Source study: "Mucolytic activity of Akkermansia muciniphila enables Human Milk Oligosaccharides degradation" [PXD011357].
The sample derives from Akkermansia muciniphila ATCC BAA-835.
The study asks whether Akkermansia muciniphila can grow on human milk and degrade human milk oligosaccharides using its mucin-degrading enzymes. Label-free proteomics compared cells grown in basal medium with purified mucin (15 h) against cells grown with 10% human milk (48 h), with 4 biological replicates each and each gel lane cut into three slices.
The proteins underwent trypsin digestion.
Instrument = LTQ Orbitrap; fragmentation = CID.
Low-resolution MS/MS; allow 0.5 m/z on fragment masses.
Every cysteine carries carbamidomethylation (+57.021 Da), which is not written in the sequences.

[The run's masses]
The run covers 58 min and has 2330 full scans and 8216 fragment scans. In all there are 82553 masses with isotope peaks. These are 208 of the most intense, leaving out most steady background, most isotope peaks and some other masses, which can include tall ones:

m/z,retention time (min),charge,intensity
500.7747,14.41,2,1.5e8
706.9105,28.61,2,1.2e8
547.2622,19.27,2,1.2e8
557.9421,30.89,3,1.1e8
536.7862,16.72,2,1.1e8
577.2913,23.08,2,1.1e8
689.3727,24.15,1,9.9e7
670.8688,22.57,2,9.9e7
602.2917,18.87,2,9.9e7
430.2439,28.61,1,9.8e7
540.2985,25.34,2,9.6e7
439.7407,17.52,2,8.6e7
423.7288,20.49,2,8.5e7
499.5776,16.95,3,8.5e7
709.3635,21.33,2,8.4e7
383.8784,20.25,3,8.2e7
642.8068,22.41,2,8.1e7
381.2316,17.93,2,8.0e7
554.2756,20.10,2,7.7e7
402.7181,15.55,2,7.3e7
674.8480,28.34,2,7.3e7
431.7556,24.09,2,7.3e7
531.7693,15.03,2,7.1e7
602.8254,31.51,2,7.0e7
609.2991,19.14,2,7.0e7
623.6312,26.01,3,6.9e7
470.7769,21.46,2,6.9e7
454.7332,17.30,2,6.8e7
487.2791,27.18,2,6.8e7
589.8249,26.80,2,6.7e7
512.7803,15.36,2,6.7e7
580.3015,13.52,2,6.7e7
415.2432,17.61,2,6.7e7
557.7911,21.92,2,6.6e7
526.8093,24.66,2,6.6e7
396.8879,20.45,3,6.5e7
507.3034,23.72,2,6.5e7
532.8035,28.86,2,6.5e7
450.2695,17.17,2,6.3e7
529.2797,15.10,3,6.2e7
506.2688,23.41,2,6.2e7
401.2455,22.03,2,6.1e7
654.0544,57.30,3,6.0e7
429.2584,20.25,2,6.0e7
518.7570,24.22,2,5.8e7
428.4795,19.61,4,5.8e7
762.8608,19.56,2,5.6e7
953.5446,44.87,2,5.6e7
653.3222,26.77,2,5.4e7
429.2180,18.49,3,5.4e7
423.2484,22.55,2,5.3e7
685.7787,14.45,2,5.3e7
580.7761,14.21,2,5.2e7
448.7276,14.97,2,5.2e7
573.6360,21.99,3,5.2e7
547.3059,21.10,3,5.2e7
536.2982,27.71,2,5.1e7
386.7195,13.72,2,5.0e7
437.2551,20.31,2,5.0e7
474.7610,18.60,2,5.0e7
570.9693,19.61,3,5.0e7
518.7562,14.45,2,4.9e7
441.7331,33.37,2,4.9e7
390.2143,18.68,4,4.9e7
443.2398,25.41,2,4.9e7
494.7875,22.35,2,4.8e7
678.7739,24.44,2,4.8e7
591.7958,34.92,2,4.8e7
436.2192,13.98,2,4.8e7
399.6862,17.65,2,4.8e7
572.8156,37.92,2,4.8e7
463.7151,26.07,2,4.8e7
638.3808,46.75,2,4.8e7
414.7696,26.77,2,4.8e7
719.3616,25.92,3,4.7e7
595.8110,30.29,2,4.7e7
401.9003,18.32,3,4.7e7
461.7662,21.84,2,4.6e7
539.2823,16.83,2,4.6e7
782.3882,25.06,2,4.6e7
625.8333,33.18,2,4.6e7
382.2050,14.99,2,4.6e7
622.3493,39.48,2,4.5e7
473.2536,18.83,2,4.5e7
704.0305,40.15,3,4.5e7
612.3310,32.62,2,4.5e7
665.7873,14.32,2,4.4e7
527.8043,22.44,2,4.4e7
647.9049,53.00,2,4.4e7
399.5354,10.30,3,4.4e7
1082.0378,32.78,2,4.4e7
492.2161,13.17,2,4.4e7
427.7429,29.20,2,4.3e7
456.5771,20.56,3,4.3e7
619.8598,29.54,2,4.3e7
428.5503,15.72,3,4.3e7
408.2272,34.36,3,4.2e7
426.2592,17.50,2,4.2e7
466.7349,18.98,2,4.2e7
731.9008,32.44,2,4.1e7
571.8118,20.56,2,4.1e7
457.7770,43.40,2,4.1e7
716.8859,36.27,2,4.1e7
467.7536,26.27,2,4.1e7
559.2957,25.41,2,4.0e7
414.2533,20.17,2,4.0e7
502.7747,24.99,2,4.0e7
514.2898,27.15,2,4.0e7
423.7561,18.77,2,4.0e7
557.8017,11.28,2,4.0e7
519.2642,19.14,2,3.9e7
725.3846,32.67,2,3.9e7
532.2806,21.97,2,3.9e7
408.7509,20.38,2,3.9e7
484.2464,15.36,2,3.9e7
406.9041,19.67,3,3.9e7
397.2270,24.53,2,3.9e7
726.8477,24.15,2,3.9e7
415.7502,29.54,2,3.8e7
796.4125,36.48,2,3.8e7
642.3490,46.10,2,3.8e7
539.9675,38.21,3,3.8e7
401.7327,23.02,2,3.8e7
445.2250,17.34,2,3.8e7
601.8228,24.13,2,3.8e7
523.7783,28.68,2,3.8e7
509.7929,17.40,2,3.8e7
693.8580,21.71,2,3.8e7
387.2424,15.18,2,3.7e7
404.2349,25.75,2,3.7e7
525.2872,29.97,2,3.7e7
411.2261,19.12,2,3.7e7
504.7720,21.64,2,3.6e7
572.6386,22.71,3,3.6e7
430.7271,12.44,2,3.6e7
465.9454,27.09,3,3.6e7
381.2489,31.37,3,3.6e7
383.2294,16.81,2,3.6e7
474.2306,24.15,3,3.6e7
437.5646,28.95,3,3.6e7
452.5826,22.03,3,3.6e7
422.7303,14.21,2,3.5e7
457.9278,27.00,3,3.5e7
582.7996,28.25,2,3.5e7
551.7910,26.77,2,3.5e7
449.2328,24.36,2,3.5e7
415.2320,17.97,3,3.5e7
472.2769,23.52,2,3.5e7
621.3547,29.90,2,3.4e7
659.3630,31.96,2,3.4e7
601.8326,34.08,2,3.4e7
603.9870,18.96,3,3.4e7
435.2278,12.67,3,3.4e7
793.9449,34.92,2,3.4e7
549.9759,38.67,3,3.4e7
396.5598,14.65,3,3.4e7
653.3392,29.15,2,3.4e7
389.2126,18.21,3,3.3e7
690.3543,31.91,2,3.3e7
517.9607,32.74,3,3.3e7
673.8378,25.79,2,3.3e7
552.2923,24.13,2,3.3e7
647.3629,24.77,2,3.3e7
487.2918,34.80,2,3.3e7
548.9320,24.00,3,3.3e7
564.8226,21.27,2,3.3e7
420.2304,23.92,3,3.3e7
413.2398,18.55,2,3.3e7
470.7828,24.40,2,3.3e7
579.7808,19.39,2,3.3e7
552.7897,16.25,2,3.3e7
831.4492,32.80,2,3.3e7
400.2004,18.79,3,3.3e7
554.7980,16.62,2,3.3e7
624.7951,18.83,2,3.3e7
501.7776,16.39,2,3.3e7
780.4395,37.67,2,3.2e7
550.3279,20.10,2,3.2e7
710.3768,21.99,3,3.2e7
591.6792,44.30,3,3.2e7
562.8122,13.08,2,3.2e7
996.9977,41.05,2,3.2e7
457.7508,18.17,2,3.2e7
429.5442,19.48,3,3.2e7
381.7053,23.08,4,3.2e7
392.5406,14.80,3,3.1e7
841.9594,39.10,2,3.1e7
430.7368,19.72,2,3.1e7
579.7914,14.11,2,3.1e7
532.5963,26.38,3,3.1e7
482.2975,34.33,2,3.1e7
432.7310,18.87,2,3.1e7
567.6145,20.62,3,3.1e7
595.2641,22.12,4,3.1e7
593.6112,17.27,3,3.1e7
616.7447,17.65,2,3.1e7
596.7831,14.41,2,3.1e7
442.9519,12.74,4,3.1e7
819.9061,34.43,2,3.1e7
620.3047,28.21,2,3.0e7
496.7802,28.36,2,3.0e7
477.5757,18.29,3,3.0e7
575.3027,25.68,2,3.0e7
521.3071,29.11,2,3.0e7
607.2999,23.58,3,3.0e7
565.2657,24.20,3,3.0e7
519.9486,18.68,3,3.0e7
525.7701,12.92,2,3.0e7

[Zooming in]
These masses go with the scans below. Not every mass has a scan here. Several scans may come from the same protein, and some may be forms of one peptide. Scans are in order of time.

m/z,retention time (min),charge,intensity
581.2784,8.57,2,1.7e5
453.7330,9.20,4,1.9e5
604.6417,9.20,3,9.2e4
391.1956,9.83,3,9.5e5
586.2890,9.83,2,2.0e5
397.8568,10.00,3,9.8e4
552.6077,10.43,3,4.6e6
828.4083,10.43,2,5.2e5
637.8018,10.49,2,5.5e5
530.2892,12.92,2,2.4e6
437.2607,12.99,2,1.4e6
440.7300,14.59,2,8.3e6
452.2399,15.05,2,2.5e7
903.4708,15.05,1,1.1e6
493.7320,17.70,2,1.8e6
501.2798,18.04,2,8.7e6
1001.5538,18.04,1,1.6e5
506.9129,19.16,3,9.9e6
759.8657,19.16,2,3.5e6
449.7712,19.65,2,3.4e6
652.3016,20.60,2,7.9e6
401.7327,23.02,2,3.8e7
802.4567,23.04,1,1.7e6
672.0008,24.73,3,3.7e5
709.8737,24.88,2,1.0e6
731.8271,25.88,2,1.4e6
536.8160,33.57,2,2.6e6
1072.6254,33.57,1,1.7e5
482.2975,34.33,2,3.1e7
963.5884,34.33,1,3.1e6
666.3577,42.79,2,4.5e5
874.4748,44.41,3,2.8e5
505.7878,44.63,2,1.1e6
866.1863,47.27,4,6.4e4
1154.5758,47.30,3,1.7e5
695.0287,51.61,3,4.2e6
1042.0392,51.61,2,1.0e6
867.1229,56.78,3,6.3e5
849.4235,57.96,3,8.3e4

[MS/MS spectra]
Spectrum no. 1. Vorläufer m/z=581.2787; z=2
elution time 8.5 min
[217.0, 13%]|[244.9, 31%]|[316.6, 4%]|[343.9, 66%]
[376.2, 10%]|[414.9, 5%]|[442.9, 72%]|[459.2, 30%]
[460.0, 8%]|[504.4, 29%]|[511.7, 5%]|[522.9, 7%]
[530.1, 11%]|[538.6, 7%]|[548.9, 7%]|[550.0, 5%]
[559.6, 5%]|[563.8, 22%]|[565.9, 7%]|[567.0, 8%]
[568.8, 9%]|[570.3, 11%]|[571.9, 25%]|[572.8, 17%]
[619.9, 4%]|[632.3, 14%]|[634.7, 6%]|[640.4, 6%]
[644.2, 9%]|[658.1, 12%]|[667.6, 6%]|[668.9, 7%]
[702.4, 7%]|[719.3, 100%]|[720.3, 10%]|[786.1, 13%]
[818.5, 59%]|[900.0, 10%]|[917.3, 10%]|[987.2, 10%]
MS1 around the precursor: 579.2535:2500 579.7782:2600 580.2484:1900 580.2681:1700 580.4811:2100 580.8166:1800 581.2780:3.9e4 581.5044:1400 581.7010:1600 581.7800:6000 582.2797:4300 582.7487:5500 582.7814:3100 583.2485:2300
Interpreted peaks: 376.2: y3, 632.3: y5, 316.6: y5^2, 719.3: y6, 818.5: y7, 917.3: y8, 459.2: y8^2, 244.9: b2, 343.9: b3, 442.9: b4, 530.1: b5, 658.1: b6, 786.1: b7, 900.0: b8, 987.2: b9, 217.0: a2, 414.9: a4, 571.9: precursor-H2O^2, 720.3: y6 13C
Candidate sequences:
1. DEVVSQQNSR (99%)
Protein: Small ribosomal subunit protein uS3 (rpsC, B2UMT3)

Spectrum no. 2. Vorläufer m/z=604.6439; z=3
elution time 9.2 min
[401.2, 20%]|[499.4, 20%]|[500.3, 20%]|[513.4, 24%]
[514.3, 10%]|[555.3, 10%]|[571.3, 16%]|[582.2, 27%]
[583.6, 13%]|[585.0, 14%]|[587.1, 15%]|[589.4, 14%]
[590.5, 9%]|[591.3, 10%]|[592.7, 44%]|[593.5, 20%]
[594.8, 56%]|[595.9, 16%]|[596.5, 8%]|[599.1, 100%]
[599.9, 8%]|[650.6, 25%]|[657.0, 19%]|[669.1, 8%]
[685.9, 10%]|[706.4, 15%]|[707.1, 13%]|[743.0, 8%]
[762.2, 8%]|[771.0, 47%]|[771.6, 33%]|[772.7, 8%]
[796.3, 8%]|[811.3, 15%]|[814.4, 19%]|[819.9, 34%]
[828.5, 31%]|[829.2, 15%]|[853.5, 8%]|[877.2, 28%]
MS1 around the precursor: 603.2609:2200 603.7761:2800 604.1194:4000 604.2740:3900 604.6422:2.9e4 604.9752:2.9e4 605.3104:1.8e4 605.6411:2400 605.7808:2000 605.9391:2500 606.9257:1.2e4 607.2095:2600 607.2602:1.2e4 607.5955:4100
Interpreted peaks: 657.0: y12^2, 706.4: y13^2, 828.5: y15^2, 401.2: b3, 500.3: b4, 814.4: b7, 650.6: b11^2, 571.3: a5, 771.0: y14^2 or b14^2
Candidate sequences:
1. RDEVVSQQNSRPSGPR (99%)
Protein: Small ribosomal subunit protein uS3 (rpsC, B2UMT3)

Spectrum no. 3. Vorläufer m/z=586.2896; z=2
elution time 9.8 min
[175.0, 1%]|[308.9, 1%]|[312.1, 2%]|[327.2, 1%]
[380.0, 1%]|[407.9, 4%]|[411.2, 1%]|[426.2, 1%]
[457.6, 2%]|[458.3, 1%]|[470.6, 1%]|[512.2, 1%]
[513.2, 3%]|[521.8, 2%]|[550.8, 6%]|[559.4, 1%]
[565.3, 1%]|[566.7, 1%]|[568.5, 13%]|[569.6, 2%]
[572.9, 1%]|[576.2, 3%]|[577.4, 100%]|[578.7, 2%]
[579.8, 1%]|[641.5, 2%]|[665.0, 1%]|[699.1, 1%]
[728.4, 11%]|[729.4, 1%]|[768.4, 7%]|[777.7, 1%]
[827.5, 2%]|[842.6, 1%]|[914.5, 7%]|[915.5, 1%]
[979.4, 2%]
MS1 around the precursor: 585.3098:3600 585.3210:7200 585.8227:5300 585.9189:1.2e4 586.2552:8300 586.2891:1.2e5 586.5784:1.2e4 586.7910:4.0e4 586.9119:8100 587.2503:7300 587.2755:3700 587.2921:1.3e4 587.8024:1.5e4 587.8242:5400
Interpreted peaks: 728.4: y6, 827.5: y7, 914.5: y8, 521.8: y9^2, 513.2: b5-H2O, 577.4: precursor-H2O^2, 729.4: y6 13C, 915.5: y8 13C
Candidate sequences:
1. EQSVSETVHR (99%)
Protein: L-glutamate gamma-semialdehyde dehydrogenase (Amuc_2066, B2UPA5)

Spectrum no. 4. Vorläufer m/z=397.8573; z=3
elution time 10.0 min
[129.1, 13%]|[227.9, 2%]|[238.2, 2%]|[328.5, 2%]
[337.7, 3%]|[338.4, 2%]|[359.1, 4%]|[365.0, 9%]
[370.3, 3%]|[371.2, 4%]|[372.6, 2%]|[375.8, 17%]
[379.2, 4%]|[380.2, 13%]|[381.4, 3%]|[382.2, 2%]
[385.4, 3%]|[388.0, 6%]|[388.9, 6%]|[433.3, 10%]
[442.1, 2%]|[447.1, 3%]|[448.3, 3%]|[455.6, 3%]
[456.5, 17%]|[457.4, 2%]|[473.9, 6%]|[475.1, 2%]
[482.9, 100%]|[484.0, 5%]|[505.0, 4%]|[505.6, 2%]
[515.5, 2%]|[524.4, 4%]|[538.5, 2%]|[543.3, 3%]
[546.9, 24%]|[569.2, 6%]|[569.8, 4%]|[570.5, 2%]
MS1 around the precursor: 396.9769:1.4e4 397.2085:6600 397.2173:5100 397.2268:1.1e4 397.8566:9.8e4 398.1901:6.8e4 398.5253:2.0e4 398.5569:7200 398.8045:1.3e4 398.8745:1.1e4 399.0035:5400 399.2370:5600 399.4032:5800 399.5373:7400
Interpreted peaks: 375.8: y5^2, 433.3: y6^2, 482.9: y7^2, 546.9: y8^2, 365.0: y8^3, 442.1: b4
Candidate sequences:
1. VKVDCDHYR (99%)
Protein: Single-stranded DNA-binding protein (CXU22_04995, A0A2N8HDK0)

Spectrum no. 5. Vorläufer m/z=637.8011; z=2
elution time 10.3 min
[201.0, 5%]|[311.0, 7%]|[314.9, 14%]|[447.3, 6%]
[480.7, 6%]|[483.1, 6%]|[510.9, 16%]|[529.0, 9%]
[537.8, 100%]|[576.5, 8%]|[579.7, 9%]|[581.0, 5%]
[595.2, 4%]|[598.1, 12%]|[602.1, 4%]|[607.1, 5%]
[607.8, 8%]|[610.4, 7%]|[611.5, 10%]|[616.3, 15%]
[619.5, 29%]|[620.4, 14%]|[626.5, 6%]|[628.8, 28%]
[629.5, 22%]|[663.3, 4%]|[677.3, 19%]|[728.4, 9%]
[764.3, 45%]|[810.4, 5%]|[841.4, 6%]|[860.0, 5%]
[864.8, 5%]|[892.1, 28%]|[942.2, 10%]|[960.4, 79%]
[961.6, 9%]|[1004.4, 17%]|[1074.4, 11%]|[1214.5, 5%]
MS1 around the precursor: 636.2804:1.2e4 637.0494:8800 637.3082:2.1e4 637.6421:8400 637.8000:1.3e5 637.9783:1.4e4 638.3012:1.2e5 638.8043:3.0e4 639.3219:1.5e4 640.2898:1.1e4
Interpreted peaks: 447.3: y4, 677.3: y6, 764.3: y7, 960.4: y9, 480.7: y9^2, 1074.4: y10, 537.8: y10^2, 602.1: y11^2, 201.0: b2, 314.9: b3, 510.9: b5, 598.1: b6, 942.2: b9, 581.0: b6-NH3, 810.4: b8-H2O, 483.1: a5, 628.8: precursor-H2O^2, 629.5: precursor-NH3^2, 961.6: y9 13C
Candidate sequences:
1. AENPVSTENGTR (99%)
Protein: UDP-N-acetylmuramoyl-tripeptide--D-alanyl-D-alanine ligase (murF, B2UPL4)

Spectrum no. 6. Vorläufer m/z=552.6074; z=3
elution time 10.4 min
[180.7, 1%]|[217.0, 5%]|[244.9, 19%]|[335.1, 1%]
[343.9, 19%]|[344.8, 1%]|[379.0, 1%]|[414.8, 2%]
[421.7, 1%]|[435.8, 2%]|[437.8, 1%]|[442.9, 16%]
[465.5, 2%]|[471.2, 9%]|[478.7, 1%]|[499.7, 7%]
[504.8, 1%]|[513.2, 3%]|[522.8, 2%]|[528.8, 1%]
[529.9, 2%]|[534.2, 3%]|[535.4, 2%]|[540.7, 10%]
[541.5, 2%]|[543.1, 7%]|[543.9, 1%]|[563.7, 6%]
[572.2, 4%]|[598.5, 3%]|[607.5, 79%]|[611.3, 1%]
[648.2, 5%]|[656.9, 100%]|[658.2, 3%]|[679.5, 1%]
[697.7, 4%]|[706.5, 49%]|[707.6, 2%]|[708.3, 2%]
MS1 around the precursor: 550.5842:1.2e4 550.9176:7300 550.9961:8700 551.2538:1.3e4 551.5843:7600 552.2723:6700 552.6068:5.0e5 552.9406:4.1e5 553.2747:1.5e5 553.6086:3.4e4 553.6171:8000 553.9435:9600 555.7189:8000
Relative to scan 2, this peptide measures about 156.11 Da lighter. The peaks in common include that scan's y12^2 and y13^2. Shifted by that mass, divided by the ion's charge: that scan's b3 to 244.9 (b2 here), b4 to 343.9 (b3 here), b7 to 658.2 (b6 here), b11^2 to 572.2 (b10^2 here).
Interpreted peaks: 513.2: y5, 435.8: y8^2, 499.7: y9^2, 607.5: y11^2, 656.9: y12^2, 706.5: y13^2, 471.2: y13^3, 244.9: b2, 343.9: b3, 442.9: b4, 658.2: b6, 572.2: b10^2, 217.0: a2
Candidate sequences:
1. DEVVSQQNSRPSGPR (99%)
Protein: Small ribosomal subunit protein uS3 (rpsC, B2UMT3)

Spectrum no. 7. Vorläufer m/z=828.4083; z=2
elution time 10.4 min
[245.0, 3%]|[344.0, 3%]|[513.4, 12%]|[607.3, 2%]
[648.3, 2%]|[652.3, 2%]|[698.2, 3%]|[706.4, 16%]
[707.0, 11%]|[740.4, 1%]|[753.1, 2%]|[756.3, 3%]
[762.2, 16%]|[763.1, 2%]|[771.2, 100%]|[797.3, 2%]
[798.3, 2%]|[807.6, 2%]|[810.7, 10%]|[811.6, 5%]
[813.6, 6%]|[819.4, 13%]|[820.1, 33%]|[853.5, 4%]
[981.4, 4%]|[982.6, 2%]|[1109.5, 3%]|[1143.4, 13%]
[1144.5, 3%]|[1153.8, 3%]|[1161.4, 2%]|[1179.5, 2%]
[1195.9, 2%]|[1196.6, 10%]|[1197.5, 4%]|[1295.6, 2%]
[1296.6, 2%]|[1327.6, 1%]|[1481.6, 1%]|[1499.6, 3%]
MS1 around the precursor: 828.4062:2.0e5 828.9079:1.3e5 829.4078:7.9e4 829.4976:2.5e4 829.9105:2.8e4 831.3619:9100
The same neutral mass as scan 6, at another charge and at about the same time. Recurring here: scan 6's b2, b3, y5 and y13^2.
Interpreted peaks: 513.4: y5, 756.3: y7, 706.4: y13^2, 771.2: y14^2, 245.0: b2, 344.0: b3, 1143.4: b10, 1327.6: b12, 1481.6: b14, 652.3: y6-NH3, 981.4: y9-NH3, 1109.5: y10-NH3, 1196.6: y11-NH3, 1295.6: y12-NH3, 762.2: y14-H2O^2 or y14-NH3^2, 819.4: precursor-H2O^2, 1144.5: b10 13C, 1197.5: y11-NH3 13C, 1296.6: y12-NH3 13C
Candidate sequences:
1. DEVVSQQNSRPSGPR (99%)
Protein: Small ribosomal subunit protein uS3 (rpsC, B2UMT3)

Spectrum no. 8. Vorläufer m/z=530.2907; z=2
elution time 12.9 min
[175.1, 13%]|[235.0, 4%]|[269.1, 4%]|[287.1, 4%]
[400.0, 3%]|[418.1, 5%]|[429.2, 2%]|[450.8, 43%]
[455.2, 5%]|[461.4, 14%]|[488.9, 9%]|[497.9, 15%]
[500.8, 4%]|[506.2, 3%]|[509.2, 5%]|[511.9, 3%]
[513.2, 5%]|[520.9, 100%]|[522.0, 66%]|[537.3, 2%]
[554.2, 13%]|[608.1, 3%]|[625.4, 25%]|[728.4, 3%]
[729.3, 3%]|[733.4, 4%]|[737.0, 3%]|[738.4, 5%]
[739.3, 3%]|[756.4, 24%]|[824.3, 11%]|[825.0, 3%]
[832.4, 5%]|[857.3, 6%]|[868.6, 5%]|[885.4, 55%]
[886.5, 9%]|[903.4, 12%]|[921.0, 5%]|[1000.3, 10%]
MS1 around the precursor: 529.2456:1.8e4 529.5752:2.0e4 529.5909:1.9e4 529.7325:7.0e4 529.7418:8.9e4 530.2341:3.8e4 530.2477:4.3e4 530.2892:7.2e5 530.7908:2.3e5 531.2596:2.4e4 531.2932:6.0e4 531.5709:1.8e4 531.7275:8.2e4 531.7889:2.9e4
Interpreted peaks: 175.1: y1, 506.2: y4, 733.4: y6, 832.4: y7, 903.4: y8, 455.2: b4, 554.2: b5, 625.4: b6, 756.4: b7, 885.4: b8, 287.1: y2-NH3, 418.1: y3-NH3, 537.3: b5-NH3, 738.4: b7-H2O, 728.4: a7, 520.9: precursor-H2O^2, 886.5: b8 13C
Candidate sequences:
1. RAVQVAMER (99%)
Protein: Small ribosomal subunit protein uS3 (rpsC, B2UMT3)

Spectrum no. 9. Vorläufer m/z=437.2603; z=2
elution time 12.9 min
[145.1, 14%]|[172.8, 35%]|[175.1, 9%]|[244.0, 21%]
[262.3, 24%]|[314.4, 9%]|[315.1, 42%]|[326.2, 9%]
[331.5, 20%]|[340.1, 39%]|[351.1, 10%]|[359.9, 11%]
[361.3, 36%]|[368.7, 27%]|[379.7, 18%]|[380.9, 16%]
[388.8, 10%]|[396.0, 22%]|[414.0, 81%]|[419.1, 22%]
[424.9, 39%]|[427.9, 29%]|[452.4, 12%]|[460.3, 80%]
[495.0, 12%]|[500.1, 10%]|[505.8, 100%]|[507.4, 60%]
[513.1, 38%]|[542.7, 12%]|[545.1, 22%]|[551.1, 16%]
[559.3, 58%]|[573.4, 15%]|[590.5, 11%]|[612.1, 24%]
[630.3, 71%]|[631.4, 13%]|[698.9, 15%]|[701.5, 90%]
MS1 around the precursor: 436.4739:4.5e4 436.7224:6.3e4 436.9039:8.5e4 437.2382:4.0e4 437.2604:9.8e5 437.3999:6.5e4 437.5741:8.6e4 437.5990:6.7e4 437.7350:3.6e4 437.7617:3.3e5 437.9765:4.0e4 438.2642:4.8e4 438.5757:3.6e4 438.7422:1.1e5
Interpreted peaks: 175.1: y1, 262.3: y2, 361.3: y3, 460.3: y4, 559.3: y5, 630.3: y6, 701.5: y7, 351.1: y7^2, 172.8: b2, 244.0: b3, 315.1: b4, 414.0: b5, 513.1: b6, 145.1: a2, 631.4: y6 13C
Candidate sequences:
1. TAAAVVVSR (99%)
Protein: UDP-N-acetylmuramoyl-tripeptide--D-alanyl-D-alanine ligase (murF, B2UPL4)

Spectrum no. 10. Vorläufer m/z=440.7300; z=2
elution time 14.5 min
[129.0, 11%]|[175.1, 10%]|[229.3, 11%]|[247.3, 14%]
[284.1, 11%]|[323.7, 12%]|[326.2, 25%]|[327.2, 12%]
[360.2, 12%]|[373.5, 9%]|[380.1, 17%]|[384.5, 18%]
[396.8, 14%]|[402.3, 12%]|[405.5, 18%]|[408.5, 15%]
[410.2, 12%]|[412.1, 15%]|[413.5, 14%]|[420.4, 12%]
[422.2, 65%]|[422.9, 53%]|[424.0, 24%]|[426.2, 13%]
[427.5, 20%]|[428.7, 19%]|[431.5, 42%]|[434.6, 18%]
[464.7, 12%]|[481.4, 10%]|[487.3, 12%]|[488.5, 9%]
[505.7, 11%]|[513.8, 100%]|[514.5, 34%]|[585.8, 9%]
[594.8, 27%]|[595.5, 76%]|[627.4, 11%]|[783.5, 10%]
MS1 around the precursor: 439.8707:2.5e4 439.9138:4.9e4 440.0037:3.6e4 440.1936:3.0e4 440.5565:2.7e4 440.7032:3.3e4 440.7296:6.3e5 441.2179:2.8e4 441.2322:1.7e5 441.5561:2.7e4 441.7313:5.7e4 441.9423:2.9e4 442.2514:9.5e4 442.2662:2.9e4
Interpreted peaks: nothing assigned
Candidate sequences: no peptide assigned

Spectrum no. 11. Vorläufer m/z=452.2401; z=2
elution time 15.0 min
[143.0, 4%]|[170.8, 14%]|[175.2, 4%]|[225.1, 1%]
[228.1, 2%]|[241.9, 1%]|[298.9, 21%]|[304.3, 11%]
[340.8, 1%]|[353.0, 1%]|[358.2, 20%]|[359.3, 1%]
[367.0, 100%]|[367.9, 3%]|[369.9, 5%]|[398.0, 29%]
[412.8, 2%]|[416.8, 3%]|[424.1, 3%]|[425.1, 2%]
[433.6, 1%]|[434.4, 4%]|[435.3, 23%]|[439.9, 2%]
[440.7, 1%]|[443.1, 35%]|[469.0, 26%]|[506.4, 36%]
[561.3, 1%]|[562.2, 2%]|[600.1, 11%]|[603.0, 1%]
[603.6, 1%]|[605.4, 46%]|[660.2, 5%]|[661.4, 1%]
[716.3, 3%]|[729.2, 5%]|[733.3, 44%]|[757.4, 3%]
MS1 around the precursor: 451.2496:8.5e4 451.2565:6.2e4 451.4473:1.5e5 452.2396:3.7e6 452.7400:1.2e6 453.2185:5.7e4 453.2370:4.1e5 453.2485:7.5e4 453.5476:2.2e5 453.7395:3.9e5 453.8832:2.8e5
Relative to scan 8, this peptide measures about 156.10 Da lighter. The peaks in common include scan 8's y1, y4 and y6. Shifted by that mass: that scan's b4 to 298.9 (b3 here), b5 to 398.0 (b4 here), b6 to 469.0 (b5 here), b7 to 600.1 (b6 here), b8 to 729.2 (b7 here).
Interpreted peaks: 175.2: y1, 304.3: y2, 435.3: y3, 506.4: y4, 605.4: y5, 733.3: y6, 367.0: y6^2, 170.8: b2, 298.9: b3, 398.0: b4, 469.0: b5, 600.1: b6, 729.2: b7, 716.3: y6-NH3, 358.2: y6-H2O^2, 143.0: a2, 443.1: precursor-H2O^2
Candidate sequences:
1. AVQVAMER (99%)
Protein: Small ribosomal subunit protein uS3 (rpsC, B2UMT3)

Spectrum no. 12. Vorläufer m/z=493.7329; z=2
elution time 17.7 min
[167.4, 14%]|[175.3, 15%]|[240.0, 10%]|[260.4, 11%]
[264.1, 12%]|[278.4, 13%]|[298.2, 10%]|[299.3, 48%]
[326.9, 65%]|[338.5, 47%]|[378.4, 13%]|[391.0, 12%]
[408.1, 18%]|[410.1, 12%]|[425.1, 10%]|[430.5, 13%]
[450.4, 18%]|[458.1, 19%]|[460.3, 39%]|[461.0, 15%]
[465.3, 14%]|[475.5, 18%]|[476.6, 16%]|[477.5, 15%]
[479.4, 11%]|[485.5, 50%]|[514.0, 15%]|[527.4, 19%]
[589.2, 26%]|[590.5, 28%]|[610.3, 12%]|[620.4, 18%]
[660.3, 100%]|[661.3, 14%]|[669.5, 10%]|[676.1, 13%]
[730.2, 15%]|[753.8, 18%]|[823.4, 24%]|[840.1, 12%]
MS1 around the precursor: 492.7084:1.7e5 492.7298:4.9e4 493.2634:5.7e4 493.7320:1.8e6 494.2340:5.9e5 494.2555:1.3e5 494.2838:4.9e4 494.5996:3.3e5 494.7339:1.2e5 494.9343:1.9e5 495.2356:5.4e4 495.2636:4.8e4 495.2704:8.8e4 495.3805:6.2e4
Interpreted peaks: 175.3: y1, 460.3: y4, 589.2: y5, 660.3: y6, 823.4: y7, 326.9: b2, 527.4: b4, 299.3: a2, 661.3: y6 13C
Candidate sequences:
1. YYAEGLDR (99%)
Protein: L-glutamate gamma-semialdehyde dehydrogenase (Amuc_2066, B2UPA5)

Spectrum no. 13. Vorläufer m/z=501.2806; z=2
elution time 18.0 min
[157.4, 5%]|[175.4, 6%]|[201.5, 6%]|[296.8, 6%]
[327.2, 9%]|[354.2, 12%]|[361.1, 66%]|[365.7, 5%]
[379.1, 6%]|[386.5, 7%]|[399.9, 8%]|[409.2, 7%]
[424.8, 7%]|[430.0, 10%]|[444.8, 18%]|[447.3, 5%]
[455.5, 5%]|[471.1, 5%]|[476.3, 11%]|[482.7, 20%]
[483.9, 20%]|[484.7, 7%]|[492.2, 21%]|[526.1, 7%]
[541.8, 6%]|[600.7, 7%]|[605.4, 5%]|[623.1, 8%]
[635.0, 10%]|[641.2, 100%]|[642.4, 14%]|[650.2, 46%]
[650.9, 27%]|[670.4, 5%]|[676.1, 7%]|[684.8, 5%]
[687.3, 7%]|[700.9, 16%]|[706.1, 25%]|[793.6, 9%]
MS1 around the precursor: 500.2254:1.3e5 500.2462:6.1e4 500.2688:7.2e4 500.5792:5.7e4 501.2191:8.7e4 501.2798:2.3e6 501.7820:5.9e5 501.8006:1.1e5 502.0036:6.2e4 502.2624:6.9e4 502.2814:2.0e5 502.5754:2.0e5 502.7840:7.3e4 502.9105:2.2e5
Interpreted peaks: 361.1: y2, 476.3: y3, 409.2: y6^2, 444.8: y7^2, 526.1: b5, 641.2: b6, 623.1: b6-H2O, 492.2: precursor-H2O^2, 642.4: b6 13C
Candidate sequences:
1. LAVNKDWR (98%)
Protein: Small ribosomal subunit protein uS3 (rpsC, B2UMT3)

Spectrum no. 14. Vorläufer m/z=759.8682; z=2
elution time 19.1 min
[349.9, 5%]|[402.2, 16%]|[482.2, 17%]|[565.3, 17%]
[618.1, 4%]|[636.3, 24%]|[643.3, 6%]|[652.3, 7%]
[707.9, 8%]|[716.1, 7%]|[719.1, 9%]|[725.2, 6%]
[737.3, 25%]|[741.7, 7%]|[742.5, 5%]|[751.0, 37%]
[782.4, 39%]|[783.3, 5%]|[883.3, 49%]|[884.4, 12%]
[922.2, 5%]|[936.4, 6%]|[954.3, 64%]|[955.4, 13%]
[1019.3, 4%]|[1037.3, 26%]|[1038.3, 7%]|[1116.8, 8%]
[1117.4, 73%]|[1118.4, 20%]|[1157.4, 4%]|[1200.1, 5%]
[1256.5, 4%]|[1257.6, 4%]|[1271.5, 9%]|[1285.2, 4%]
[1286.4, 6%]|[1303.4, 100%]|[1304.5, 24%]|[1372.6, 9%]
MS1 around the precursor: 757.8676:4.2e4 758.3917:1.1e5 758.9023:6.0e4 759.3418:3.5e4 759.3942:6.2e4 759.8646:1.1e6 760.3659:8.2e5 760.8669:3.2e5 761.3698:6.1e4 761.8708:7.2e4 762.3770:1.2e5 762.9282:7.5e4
Interpreted peaks: 482.2: y4, 725.2: y6, 782.4: y7, 883.3: y8, 954.3: y9, 1117.4: y10, 1303.4: y11, 652.3: y11^2, 402.2: b3, 565.3: b4, 636.3: b5, 737.3: b6, 922.2: b8, 1037.3: b9, 1271.5: b11, 1372.6: b12, 936.4: y9-H2O, 1286.4: y11-NH3, 643.3: y11-H2O^2, 618.1: b5-H2O, 719.1: b6-H2O, 1019.3: b9-H2O, 751.0: precursor-H2O^2, 783.3: y7 13C, 884.4: y8 13C, 955.4: y9 13C, 1038.3: b9 13C, 1118.4: y10 13C, 1304.5: y11 13C
Candidate sequences:
1. SKWYATGQDYATK (99%)
Protein: Small ribosomal subunit protein uS3 (rpsC, B2UMT3)

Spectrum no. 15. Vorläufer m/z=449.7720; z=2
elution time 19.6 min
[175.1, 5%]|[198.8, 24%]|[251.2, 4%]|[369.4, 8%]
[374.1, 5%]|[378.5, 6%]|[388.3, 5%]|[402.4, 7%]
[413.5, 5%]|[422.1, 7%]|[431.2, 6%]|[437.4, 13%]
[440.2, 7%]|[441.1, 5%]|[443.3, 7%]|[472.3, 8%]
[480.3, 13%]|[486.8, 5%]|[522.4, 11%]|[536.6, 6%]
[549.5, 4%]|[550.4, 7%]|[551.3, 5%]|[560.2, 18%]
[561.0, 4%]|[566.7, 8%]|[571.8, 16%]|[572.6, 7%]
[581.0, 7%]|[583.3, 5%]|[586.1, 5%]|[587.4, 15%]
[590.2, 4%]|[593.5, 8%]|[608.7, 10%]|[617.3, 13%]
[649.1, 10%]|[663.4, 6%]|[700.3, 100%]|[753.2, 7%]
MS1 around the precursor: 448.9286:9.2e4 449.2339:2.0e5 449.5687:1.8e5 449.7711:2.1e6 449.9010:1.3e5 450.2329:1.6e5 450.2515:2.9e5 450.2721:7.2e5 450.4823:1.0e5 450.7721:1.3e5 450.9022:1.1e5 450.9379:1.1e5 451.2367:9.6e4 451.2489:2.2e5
Interpreted peaks: nothing assigned
Candidate sequences: unidentified

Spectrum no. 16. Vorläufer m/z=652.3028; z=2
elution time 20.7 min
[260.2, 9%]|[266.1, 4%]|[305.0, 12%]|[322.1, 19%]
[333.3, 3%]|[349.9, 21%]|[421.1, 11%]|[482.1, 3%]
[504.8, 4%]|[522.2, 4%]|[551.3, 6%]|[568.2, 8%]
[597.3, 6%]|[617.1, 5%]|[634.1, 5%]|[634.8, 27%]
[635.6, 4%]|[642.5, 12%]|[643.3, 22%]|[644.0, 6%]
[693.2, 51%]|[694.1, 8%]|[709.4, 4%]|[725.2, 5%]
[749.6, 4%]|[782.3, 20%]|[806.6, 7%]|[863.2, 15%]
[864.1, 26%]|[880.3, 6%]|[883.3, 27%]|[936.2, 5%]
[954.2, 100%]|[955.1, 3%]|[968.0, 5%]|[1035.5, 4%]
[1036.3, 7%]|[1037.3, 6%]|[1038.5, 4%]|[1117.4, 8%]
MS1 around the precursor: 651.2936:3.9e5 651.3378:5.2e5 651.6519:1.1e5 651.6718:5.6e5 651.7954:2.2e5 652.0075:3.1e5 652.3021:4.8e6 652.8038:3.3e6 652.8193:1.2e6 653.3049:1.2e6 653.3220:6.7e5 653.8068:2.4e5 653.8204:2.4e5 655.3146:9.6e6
Compared with scan 14, the neutral mass is about 215.13 Da lighter. Recurring here: that scan's y4, y6, y7, y8, y9 and y10. Moved by the same mass: that scan's b4 to 349.9 (b2 here), b5 to 421.1 (b3 here), b6 to 522.2 (b4 here).
Interpreted peaks: 482.1: y4, 597.3: y5, 725.2: y6, 782.3: y7, 883.3: y8, 954.2: y9, 1117.4: y10, 349.9: b2, 421.1: b3, 522.2: b4, 322.1: a2, 643.3: precursor-H2O^2, 955.1: y9 13C
Candidate sequences:
1. WYATGQDYATK (99%)
Protein: Small ribosomal subunit protein uS3 (rpsC, B2UMT3)

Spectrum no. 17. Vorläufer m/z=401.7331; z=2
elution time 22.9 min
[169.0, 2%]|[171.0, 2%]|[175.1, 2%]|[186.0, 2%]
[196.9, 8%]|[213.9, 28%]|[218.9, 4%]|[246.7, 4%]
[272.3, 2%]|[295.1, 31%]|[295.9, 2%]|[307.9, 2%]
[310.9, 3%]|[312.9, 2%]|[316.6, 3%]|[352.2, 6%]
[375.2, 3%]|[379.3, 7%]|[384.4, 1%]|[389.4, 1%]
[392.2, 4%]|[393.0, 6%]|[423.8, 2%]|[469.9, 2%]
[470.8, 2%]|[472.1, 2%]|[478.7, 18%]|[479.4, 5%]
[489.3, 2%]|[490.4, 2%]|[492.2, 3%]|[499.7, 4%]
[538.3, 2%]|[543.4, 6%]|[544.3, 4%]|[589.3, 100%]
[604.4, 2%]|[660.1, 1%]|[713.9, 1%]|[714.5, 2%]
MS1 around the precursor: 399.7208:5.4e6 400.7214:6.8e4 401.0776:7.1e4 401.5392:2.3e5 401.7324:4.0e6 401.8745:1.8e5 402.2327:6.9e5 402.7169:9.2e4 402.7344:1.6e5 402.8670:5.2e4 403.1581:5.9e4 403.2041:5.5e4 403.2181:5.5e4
Interpreted peaks: 175.1: y1, 379.3: y3, 492.2: y4, 246.7: y4^2, 589.3: y5, 295.1: y5^2, 352.2: y6^2, 213.9: b2, 196.9: b2-NH3, 186.0: a2
Candidate sequences:
1. VNPIGFR (98%)
Protein: Small ribosomal subunit protein uS3 (rpsC, B2UMT3)

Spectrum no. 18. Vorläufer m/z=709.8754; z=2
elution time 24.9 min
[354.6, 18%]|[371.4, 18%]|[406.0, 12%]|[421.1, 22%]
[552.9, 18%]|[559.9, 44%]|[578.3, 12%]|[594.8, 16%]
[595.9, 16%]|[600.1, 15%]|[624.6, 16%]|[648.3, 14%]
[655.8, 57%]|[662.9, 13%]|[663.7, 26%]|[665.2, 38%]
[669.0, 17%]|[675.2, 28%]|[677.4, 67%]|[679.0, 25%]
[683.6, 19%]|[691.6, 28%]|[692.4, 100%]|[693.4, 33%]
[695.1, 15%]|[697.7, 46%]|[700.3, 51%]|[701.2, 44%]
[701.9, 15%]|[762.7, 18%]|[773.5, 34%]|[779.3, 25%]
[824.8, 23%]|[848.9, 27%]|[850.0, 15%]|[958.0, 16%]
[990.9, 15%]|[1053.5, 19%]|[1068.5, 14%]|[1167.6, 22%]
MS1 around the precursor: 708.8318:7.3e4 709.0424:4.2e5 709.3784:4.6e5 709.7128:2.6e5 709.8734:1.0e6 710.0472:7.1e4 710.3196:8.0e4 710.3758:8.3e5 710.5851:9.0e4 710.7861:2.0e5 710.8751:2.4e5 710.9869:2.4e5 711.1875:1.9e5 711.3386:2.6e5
Interpreted peaks: 1068.5: b10-H2O
Candidate sequences:
1. TQVNFQPGTLASR (60%)
Protein: Uncharacterized protein (Amuc_0364, B2UMZ7), if the peptide is right

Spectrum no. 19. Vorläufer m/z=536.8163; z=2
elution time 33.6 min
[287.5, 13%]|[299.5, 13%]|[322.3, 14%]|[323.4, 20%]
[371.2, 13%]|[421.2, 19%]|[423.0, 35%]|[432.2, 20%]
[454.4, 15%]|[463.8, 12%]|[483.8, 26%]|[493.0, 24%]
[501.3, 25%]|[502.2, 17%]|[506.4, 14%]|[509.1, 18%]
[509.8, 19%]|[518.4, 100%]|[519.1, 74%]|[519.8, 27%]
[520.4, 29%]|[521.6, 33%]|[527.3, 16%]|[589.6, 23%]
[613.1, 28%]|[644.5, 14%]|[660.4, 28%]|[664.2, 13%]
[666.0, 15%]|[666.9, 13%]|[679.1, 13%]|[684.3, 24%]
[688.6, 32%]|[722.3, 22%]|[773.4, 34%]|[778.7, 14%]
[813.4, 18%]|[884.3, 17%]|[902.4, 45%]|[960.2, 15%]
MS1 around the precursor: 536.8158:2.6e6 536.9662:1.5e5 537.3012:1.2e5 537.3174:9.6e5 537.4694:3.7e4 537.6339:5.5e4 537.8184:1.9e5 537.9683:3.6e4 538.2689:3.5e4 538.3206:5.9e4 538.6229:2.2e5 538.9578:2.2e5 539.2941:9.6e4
Interpreted peaks: 660.4: y6, 773.4: y7, 902.4: y8, 501.3: y9^2, 613.1: b6, 813.4: b8
Candidate sequences:
1. AVELAESILK (99%)
Protein: L-glutamate gamma-semialdehyde dehydrogenase (Amuc_2066, B2UPA5)

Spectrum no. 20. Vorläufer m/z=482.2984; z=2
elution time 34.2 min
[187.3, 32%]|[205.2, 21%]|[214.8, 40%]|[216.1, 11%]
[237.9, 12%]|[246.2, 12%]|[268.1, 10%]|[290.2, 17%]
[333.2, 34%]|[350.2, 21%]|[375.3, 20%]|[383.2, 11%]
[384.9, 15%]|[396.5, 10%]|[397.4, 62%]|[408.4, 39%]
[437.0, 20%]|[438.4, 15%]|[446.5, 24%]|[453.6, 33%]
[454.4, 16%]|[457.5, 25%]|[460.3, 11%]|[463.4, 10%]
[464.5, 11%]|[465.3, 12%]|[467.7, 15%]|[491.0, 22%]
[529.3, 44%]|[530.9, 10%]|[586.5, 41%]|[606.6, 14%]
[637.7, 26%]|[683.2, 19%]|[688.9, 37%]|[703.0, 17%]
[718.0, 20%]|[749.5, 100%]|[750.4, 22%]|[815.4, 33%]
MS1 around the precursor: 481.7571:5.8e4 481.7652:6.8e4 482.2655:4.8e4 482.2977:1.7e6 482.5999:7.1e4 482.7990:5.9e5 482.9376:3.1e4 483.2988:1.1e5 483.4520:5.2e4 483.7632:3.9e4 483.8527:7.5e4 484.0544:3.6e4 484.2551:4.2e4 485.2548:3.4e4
Interpreted peaks: 246.2: y2, 529.3: y5, 586.5: y6, 749.5: y7, 375.3: y7^2, 214.8: b2, 187.3: a2, 350.2: a3, 750.4: y7 13C
Candidate sequences:
1. TLYGIIGVK (95%)
Protein: Small ribosomal subunit protein uS3 (rpsC, B2UMT3)

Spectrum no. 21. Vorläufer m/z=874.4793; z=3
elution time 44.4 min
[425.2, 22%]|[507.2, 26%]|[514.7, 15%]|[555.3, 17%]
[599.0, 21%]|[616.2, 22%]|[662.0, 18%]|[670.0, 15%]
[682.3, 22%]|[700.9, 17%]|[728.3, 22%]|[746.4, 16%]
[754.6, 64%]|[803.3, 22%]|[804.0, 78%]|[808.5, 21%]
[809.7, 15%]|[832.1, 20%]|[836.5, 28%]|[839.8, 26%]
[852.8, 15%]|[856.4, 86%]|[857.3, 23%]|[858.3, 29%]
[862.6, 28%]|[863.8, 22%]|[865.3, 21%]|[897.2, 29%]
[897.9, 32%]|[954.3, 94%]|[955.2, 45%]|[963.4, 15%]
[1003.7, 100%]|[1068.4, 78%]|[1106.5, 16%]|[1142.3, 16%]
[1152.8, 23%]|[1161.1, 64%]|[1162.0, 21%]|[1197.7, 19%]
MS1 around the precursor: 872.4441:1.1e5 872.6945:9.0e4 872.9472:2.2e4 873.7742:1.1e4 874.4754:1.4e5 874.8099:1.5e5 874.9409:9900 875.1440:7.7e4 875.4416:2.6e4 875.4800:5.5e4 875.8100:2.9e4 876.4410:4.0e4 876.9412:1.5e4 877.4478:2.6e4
Interpreted peaks: 754.6: y13^2, 804.0: y14^2, 897.2: y16^2, 954.3: y17^2, 1003.7: y18^2, 1068.4: y19^2, 1161.1: y20^2, 616.2: b6, 555.3: y5-NH3
Candidate sequences:
1. VGGSWEVNSVVTPLIREPEGNLLR (90%)
Protein: L-glutamate gamma-semialdehyde dehydrogenase (Amuc_2066, B2UPA5)

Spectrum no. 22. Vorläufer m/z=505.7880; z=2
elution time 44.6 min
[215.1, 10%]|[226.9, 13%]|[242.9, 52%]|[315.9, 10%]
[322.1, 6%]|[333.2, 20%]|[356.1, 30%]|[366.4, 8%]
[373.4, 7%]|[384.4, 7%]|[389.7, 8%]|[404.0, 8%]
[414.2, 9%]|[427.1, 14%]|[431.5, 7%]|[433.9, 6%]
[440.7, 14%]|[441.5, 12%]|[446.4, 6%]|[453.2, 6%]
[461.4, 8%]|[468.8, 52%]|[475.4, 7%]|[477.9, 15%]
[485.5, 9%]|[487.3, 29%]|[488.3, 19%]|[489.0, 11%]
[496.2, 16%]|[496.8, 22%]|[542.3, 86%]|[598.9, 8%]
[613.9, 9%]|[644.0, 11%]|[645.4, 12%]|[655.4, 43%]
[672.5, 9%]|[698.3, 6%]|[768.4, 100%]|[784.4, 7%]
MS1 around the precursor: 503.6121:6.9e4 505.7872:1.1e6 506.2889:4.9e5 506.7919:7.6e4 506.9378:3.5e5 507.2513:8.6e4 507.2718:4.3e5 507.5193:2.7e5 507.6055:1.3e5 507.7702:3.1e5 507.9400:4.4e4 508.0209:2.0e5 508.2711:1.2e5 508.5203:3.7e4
Interpreted peaks: 322.1: y2, 542.3: y4, 655.4: y5, 768.4: y6, 242.9: b2, 356.1: b3, 215.1: a2, 496.8: precursor-H2O^2
Candidate sequences:
1. LELLGYFR (99%)
Protein: L-glutamate gamma-semialdehyde dehydrogenase (Amuc_2066, B2UPA5)

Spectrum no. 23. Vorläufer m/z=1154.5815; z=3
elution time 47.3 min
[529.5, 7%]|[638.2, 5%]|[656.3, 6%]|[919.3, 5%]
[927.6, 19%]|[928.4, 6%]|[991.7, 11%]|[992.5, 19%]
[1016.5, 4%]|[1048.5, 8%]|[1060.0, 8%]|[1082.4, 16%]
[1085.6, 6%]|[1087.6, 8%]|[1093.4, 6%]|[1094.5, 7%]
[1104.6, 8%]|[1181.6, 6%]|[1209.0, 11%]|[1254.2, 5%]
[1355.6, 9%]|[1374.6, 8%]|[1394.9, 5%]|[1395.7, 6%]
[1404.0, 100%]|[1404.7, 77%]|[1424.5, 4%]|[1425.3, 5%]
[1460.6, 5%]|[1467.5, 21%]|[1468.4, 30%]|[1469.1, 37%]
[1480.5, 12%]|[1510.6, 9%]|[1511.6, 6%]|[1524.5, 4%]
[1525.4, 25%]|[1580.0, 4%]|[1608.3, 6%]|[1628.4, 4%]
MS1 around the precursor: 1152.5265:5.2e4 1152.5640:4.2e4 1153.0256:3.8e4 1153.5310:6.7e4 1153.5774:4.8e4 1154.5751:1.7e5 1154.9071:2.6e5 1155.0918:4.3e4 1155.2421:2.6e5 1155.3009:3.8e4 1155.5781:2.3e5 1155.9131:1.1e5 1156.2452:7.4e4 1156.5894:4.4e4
Interpreted peaks: 529.5: y5, 1085.6: y9, 927.6: y16^2, 991.7: y17^2, 1104.6: y19^2, 1355.6: y23^2, 1404.0: y24^2, 1468.4: y25^2, 1093.4: y28^3, 656.3: b6, 1480.5: b13, 1374.6: b24^2, 1467.5: b25^2, 1510.6: b26^2, 1181.6: y10-H2O, 1394.9: y24-H2O^2, 1087.6: y28-H2O^3 or y28-NH3^3
Candidate sequences:
1. ALTQLEPGEEWLLKPEPSEDNPCLWSPGIR (90%)
Protein: L-glutamate gamma-semialdehyde dehydrogenase (Amuc_2066, B2UPA5)

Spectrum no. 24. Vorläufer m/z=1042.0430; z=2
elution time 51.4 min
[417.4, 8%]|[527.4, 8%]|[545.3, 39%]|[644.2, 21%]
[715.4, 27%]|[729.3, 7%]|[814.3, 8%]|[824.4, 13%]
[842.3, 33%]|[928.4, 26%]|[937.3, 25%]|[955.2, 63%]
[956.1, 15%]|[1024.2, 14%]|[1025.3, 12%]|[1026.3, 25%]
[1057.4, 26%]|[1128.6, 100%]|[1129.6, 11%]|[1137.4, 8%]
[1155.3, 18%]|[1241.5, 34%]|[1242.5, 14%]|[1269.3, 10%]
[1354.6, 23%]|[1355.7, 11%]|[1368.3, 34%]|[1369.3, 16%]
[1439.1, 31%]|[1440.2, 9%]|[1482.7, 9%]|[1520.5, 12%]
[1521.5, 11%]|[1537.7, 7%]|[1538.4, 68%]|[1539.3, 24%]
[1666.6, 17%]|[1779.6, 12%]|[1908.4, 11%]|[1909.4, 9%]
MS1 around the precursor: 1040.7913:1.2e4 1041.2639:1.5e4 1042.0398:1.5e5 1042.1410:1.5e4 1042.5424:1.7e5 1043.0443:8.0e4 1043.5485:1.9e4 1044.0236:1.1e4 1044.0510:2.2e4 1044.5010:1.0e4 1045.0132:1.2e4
Interpreted peaks: 545.3: y4, 644.2: y5, 715.4: y6, 928.4: y8, 1057.4: y9, 1128.6: y10, 1241.5: y11, 1354.6: y12, 1482.7: y13, 729.3: b7, 842.3: b8, 955.2: b9, 1026.3: b10, 1155.3: b11, 1269.3: b12, 1368.3: b13, 1538.4: b15, 1666.6: b16, 1779.6: b17, 824.4: b8-H2O, 937.3: b9-H2O, 1137.4: b11-H2O, 1520.5: b15-H2O, 956.1: b9 13C, 1129.6: y10 13C, 1242.5: y11 13C, 1355.7: y12 13C, 1369.3: b13 13C, 1521.5: b15-H2O 13C, 1539.3: b15 13C
Candidate sequences:
1. SPETDAQLIAENVAVQLER (99%)
Protein: Small ribosomal subunit protein uS3 (rpsC, B2UMT3)

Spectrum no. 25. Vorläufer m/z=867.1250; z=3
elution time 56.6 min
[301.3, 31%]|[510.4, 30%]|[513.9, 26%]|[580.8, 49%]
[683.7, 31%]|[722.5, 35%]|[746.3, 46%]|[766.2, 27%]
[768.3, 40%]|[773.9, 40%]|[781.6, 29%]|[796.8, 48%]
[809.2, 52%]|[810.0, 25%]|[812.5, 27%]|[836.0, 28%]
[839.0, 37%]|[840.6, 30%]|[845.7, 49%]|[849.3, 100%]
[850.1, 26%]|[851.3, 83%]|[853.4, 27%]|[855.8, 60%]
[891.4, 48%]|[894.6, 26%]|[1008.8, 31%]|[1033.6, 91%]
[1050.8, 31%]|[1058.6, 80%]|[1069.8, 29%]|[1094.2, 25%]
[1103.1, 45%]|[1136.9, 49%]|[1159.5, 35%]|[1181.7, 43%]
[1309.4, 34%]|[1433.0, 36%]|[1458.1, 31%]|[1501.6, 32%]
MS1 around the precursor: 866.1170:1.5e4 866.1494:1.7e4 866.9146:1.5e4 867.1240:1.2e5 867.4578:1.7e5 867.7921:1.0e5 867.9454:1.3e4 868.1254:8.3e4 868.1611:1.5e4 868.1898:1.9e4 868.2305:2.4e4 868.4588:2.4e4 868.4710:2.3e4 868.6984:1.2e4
Interpreted peaks: nothing assigned
Candidate sequences: not identified

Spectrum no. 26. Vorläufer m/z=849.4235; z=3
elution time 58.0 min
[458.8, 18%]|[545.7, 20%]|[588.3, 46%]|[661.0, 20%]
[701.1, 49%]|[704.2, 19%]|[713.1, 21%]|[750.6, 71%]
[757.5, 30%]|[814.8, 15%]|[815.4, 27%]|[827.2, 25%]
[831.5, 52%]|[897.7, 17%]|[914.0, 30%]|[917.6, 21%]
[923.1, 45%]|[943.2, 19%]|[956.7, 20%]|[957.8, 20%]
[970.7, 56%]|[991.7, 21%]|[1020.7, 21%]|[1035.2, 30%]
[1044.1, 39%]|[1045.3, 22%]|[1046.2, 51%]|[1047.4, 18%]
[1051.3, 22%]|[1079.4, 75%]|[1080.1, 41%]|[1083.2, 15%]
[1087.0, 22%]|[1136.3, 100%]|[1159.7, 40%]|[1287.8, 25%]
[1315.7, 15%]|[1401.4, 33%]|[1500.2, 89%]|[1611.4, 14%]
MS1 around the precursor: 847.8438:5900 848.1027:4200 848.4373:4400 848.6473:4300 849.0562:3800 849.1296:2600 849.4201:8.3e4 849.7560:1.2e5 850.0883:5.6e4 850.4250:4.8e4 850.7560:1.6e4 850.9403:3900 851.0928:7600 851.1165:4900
Interpreted peaks: 1046.2: y9, 943.2: y17^2, 1159.7: y21^2, 661.0: b6, 1401.4: b13, 750.6: b14^2, 815.4: b15^2, 923.1: b17^2, 1044.1: b19^2, 1080.1: b20^2, 1136.3: b21^2, 991.7: y18-H2O^2, 827.2: b8-H2O, 970.7: b18-H2O^2, 1035.2: b19-H2O^2, 458.8: y4 or y8^2, 588.3: b11^2 or y5, 701.1: y6 or b13^2
Candidate sequences:
1. VEEGMDPSCAVILVEDTLEALQK (90%)
Protein: UDP-N-acetylmuramoyl-tripeptide--D-alanyl-D-alanine ligase (murF, B2UPL4)

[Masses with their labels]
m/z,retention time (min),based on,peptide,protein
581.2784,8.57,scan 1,DEVVSQQNSR,rpsC
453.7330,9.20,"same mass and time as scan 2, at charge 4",RDEVVSQQNSRPSGPR,rpsC
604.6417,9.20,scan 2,RDEVVSQQNSRPSGPR,rpsC
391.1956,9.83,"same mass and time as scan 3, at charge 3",EQSVSETVHR,L-glutamate gamma-semialdehyde dehydrogenase (B2UPA5)
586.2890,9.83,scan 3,EQSVSETVHR,L-glutamate gamma-semialdehyde dehydrogenase (B2UPA5)
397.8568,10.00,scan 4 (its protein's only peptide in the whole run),VKVDCDHYR,Single-stranded DNA-binding protein (A0A2N8HDK0) (rests on one peptide)
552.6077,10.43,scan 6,DEVVSQQNSRPSGPR,rpsC
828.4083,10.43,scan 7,DEVVSQQNSRPSGPR,rpsC
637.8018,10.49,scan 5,AENPVSTENGTR,murF
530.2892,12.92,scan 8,RAVQVAMER,rpsC
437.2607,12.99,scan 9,TAAAVVVSR,murF
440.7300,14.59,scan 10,unknown,-
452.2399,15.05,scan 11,AVQVAMER,rpsC
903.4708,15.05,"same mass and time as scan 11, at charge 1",AVQVAMER,rpsC
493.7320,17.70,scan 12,YYAEGLDR,L-glutamate gamma-semialdehyde dehydrogenase (B2UPA5)
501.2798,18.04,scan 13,LAVNKDWR,rpsC
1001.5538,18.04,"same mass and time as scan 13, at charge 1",LAVNKDWR,rpsC
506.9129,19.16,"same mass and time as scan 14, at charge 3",SKWYATGQDYATK,rpsC
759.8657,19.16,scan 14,SKWYATGQDYATK,rpsC
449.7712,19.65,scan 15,unknown,-
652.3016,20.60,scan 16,WYATGQDYATK,rpsC
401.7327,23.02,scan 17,VNPIGFR,rpsC
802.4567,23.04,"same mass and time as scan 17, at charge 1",VNPIGFR,rpsC
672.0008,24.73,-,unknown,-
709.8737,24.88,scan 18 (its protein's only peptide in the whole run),TQVNFQPGTLASR (uncertain),"Uncharacterized protein (B2UMZ7), if the peptide is right (rests on one peptide)"
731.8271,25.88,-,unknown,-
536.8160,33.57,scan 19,AVELAESILK,L-glutamate gamma-semialdehyde dehydrogenase (B2UPA5)
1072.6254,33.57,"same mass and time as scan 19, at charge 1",AVELAESILK,L-glutamate gamma-semialdehyde dehydrogenase (B2UPA5)
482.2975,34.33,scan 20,TLYGIIGVK,rpsC
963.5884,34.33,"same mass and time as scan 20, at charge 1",TLYGIIGVK,rpsC
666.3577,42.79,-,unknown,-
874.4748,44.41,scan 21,VGGSWEVNSVVTPLIREPEGNLLR,L-glutamate gamma-semialdehyde dehydrogenase (B2UPA5)
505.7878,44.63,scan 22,LELLGYFR,L-glutamate gamma-semialdehyde dehydrogenase (B2UPA5)
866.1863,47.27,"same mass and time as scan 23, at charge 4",ALTQLEPGEEWLLKPEPSEDNPCLWSPGIR,L-glutamate gamma-semialdehyde dehydrogenase (B2UPA5)
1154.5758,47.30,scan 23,ALTQLEPGEEWLLKPEPSEDNPCLWSPGIR,L-glutamate gamma-semialdehyde dehydrogenase (B2UPA5)
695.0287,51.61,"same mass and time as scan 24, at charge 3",SPETDAQLIAENVAVQLER,rpsC
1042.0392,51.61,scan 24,SPETDAQLIAENVAVQLER,rpsC
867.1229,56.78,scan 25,unknown,-
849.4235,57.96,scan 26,VEEGMDPSCAVILVEDTLEALQK,murF

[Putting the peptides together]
- Scans 1, 2, 6, 7, 8, 11, 13, 14, 16, 17, 20 and 24: 11 peptides of Small ribosomal subunit protein uS3 (rpsC, B2UMT3). These scans cover residues 5-32, 110-128, 138-146, 193-201 and 207-222 of its 229 residues.
- Scans 3, 12, 19, 21, 22 and 23: 6 peptides of L-glutamate gamma-semialdehyde dehydrogenase (Amuc_2066, B2UPA5). These scans cover residues 27-36, 637-644, 827-880 and 1160-1177 of its 1193 residues.
- Scans 5, 9 and 26: 3 peptides of UDP-N-acetylmuramoyl-tripeptide--D-alanyl-D-alanine ligase (murF, B2UPL4). These scans cover residues 63-94 and 252-263 of its 457 residues.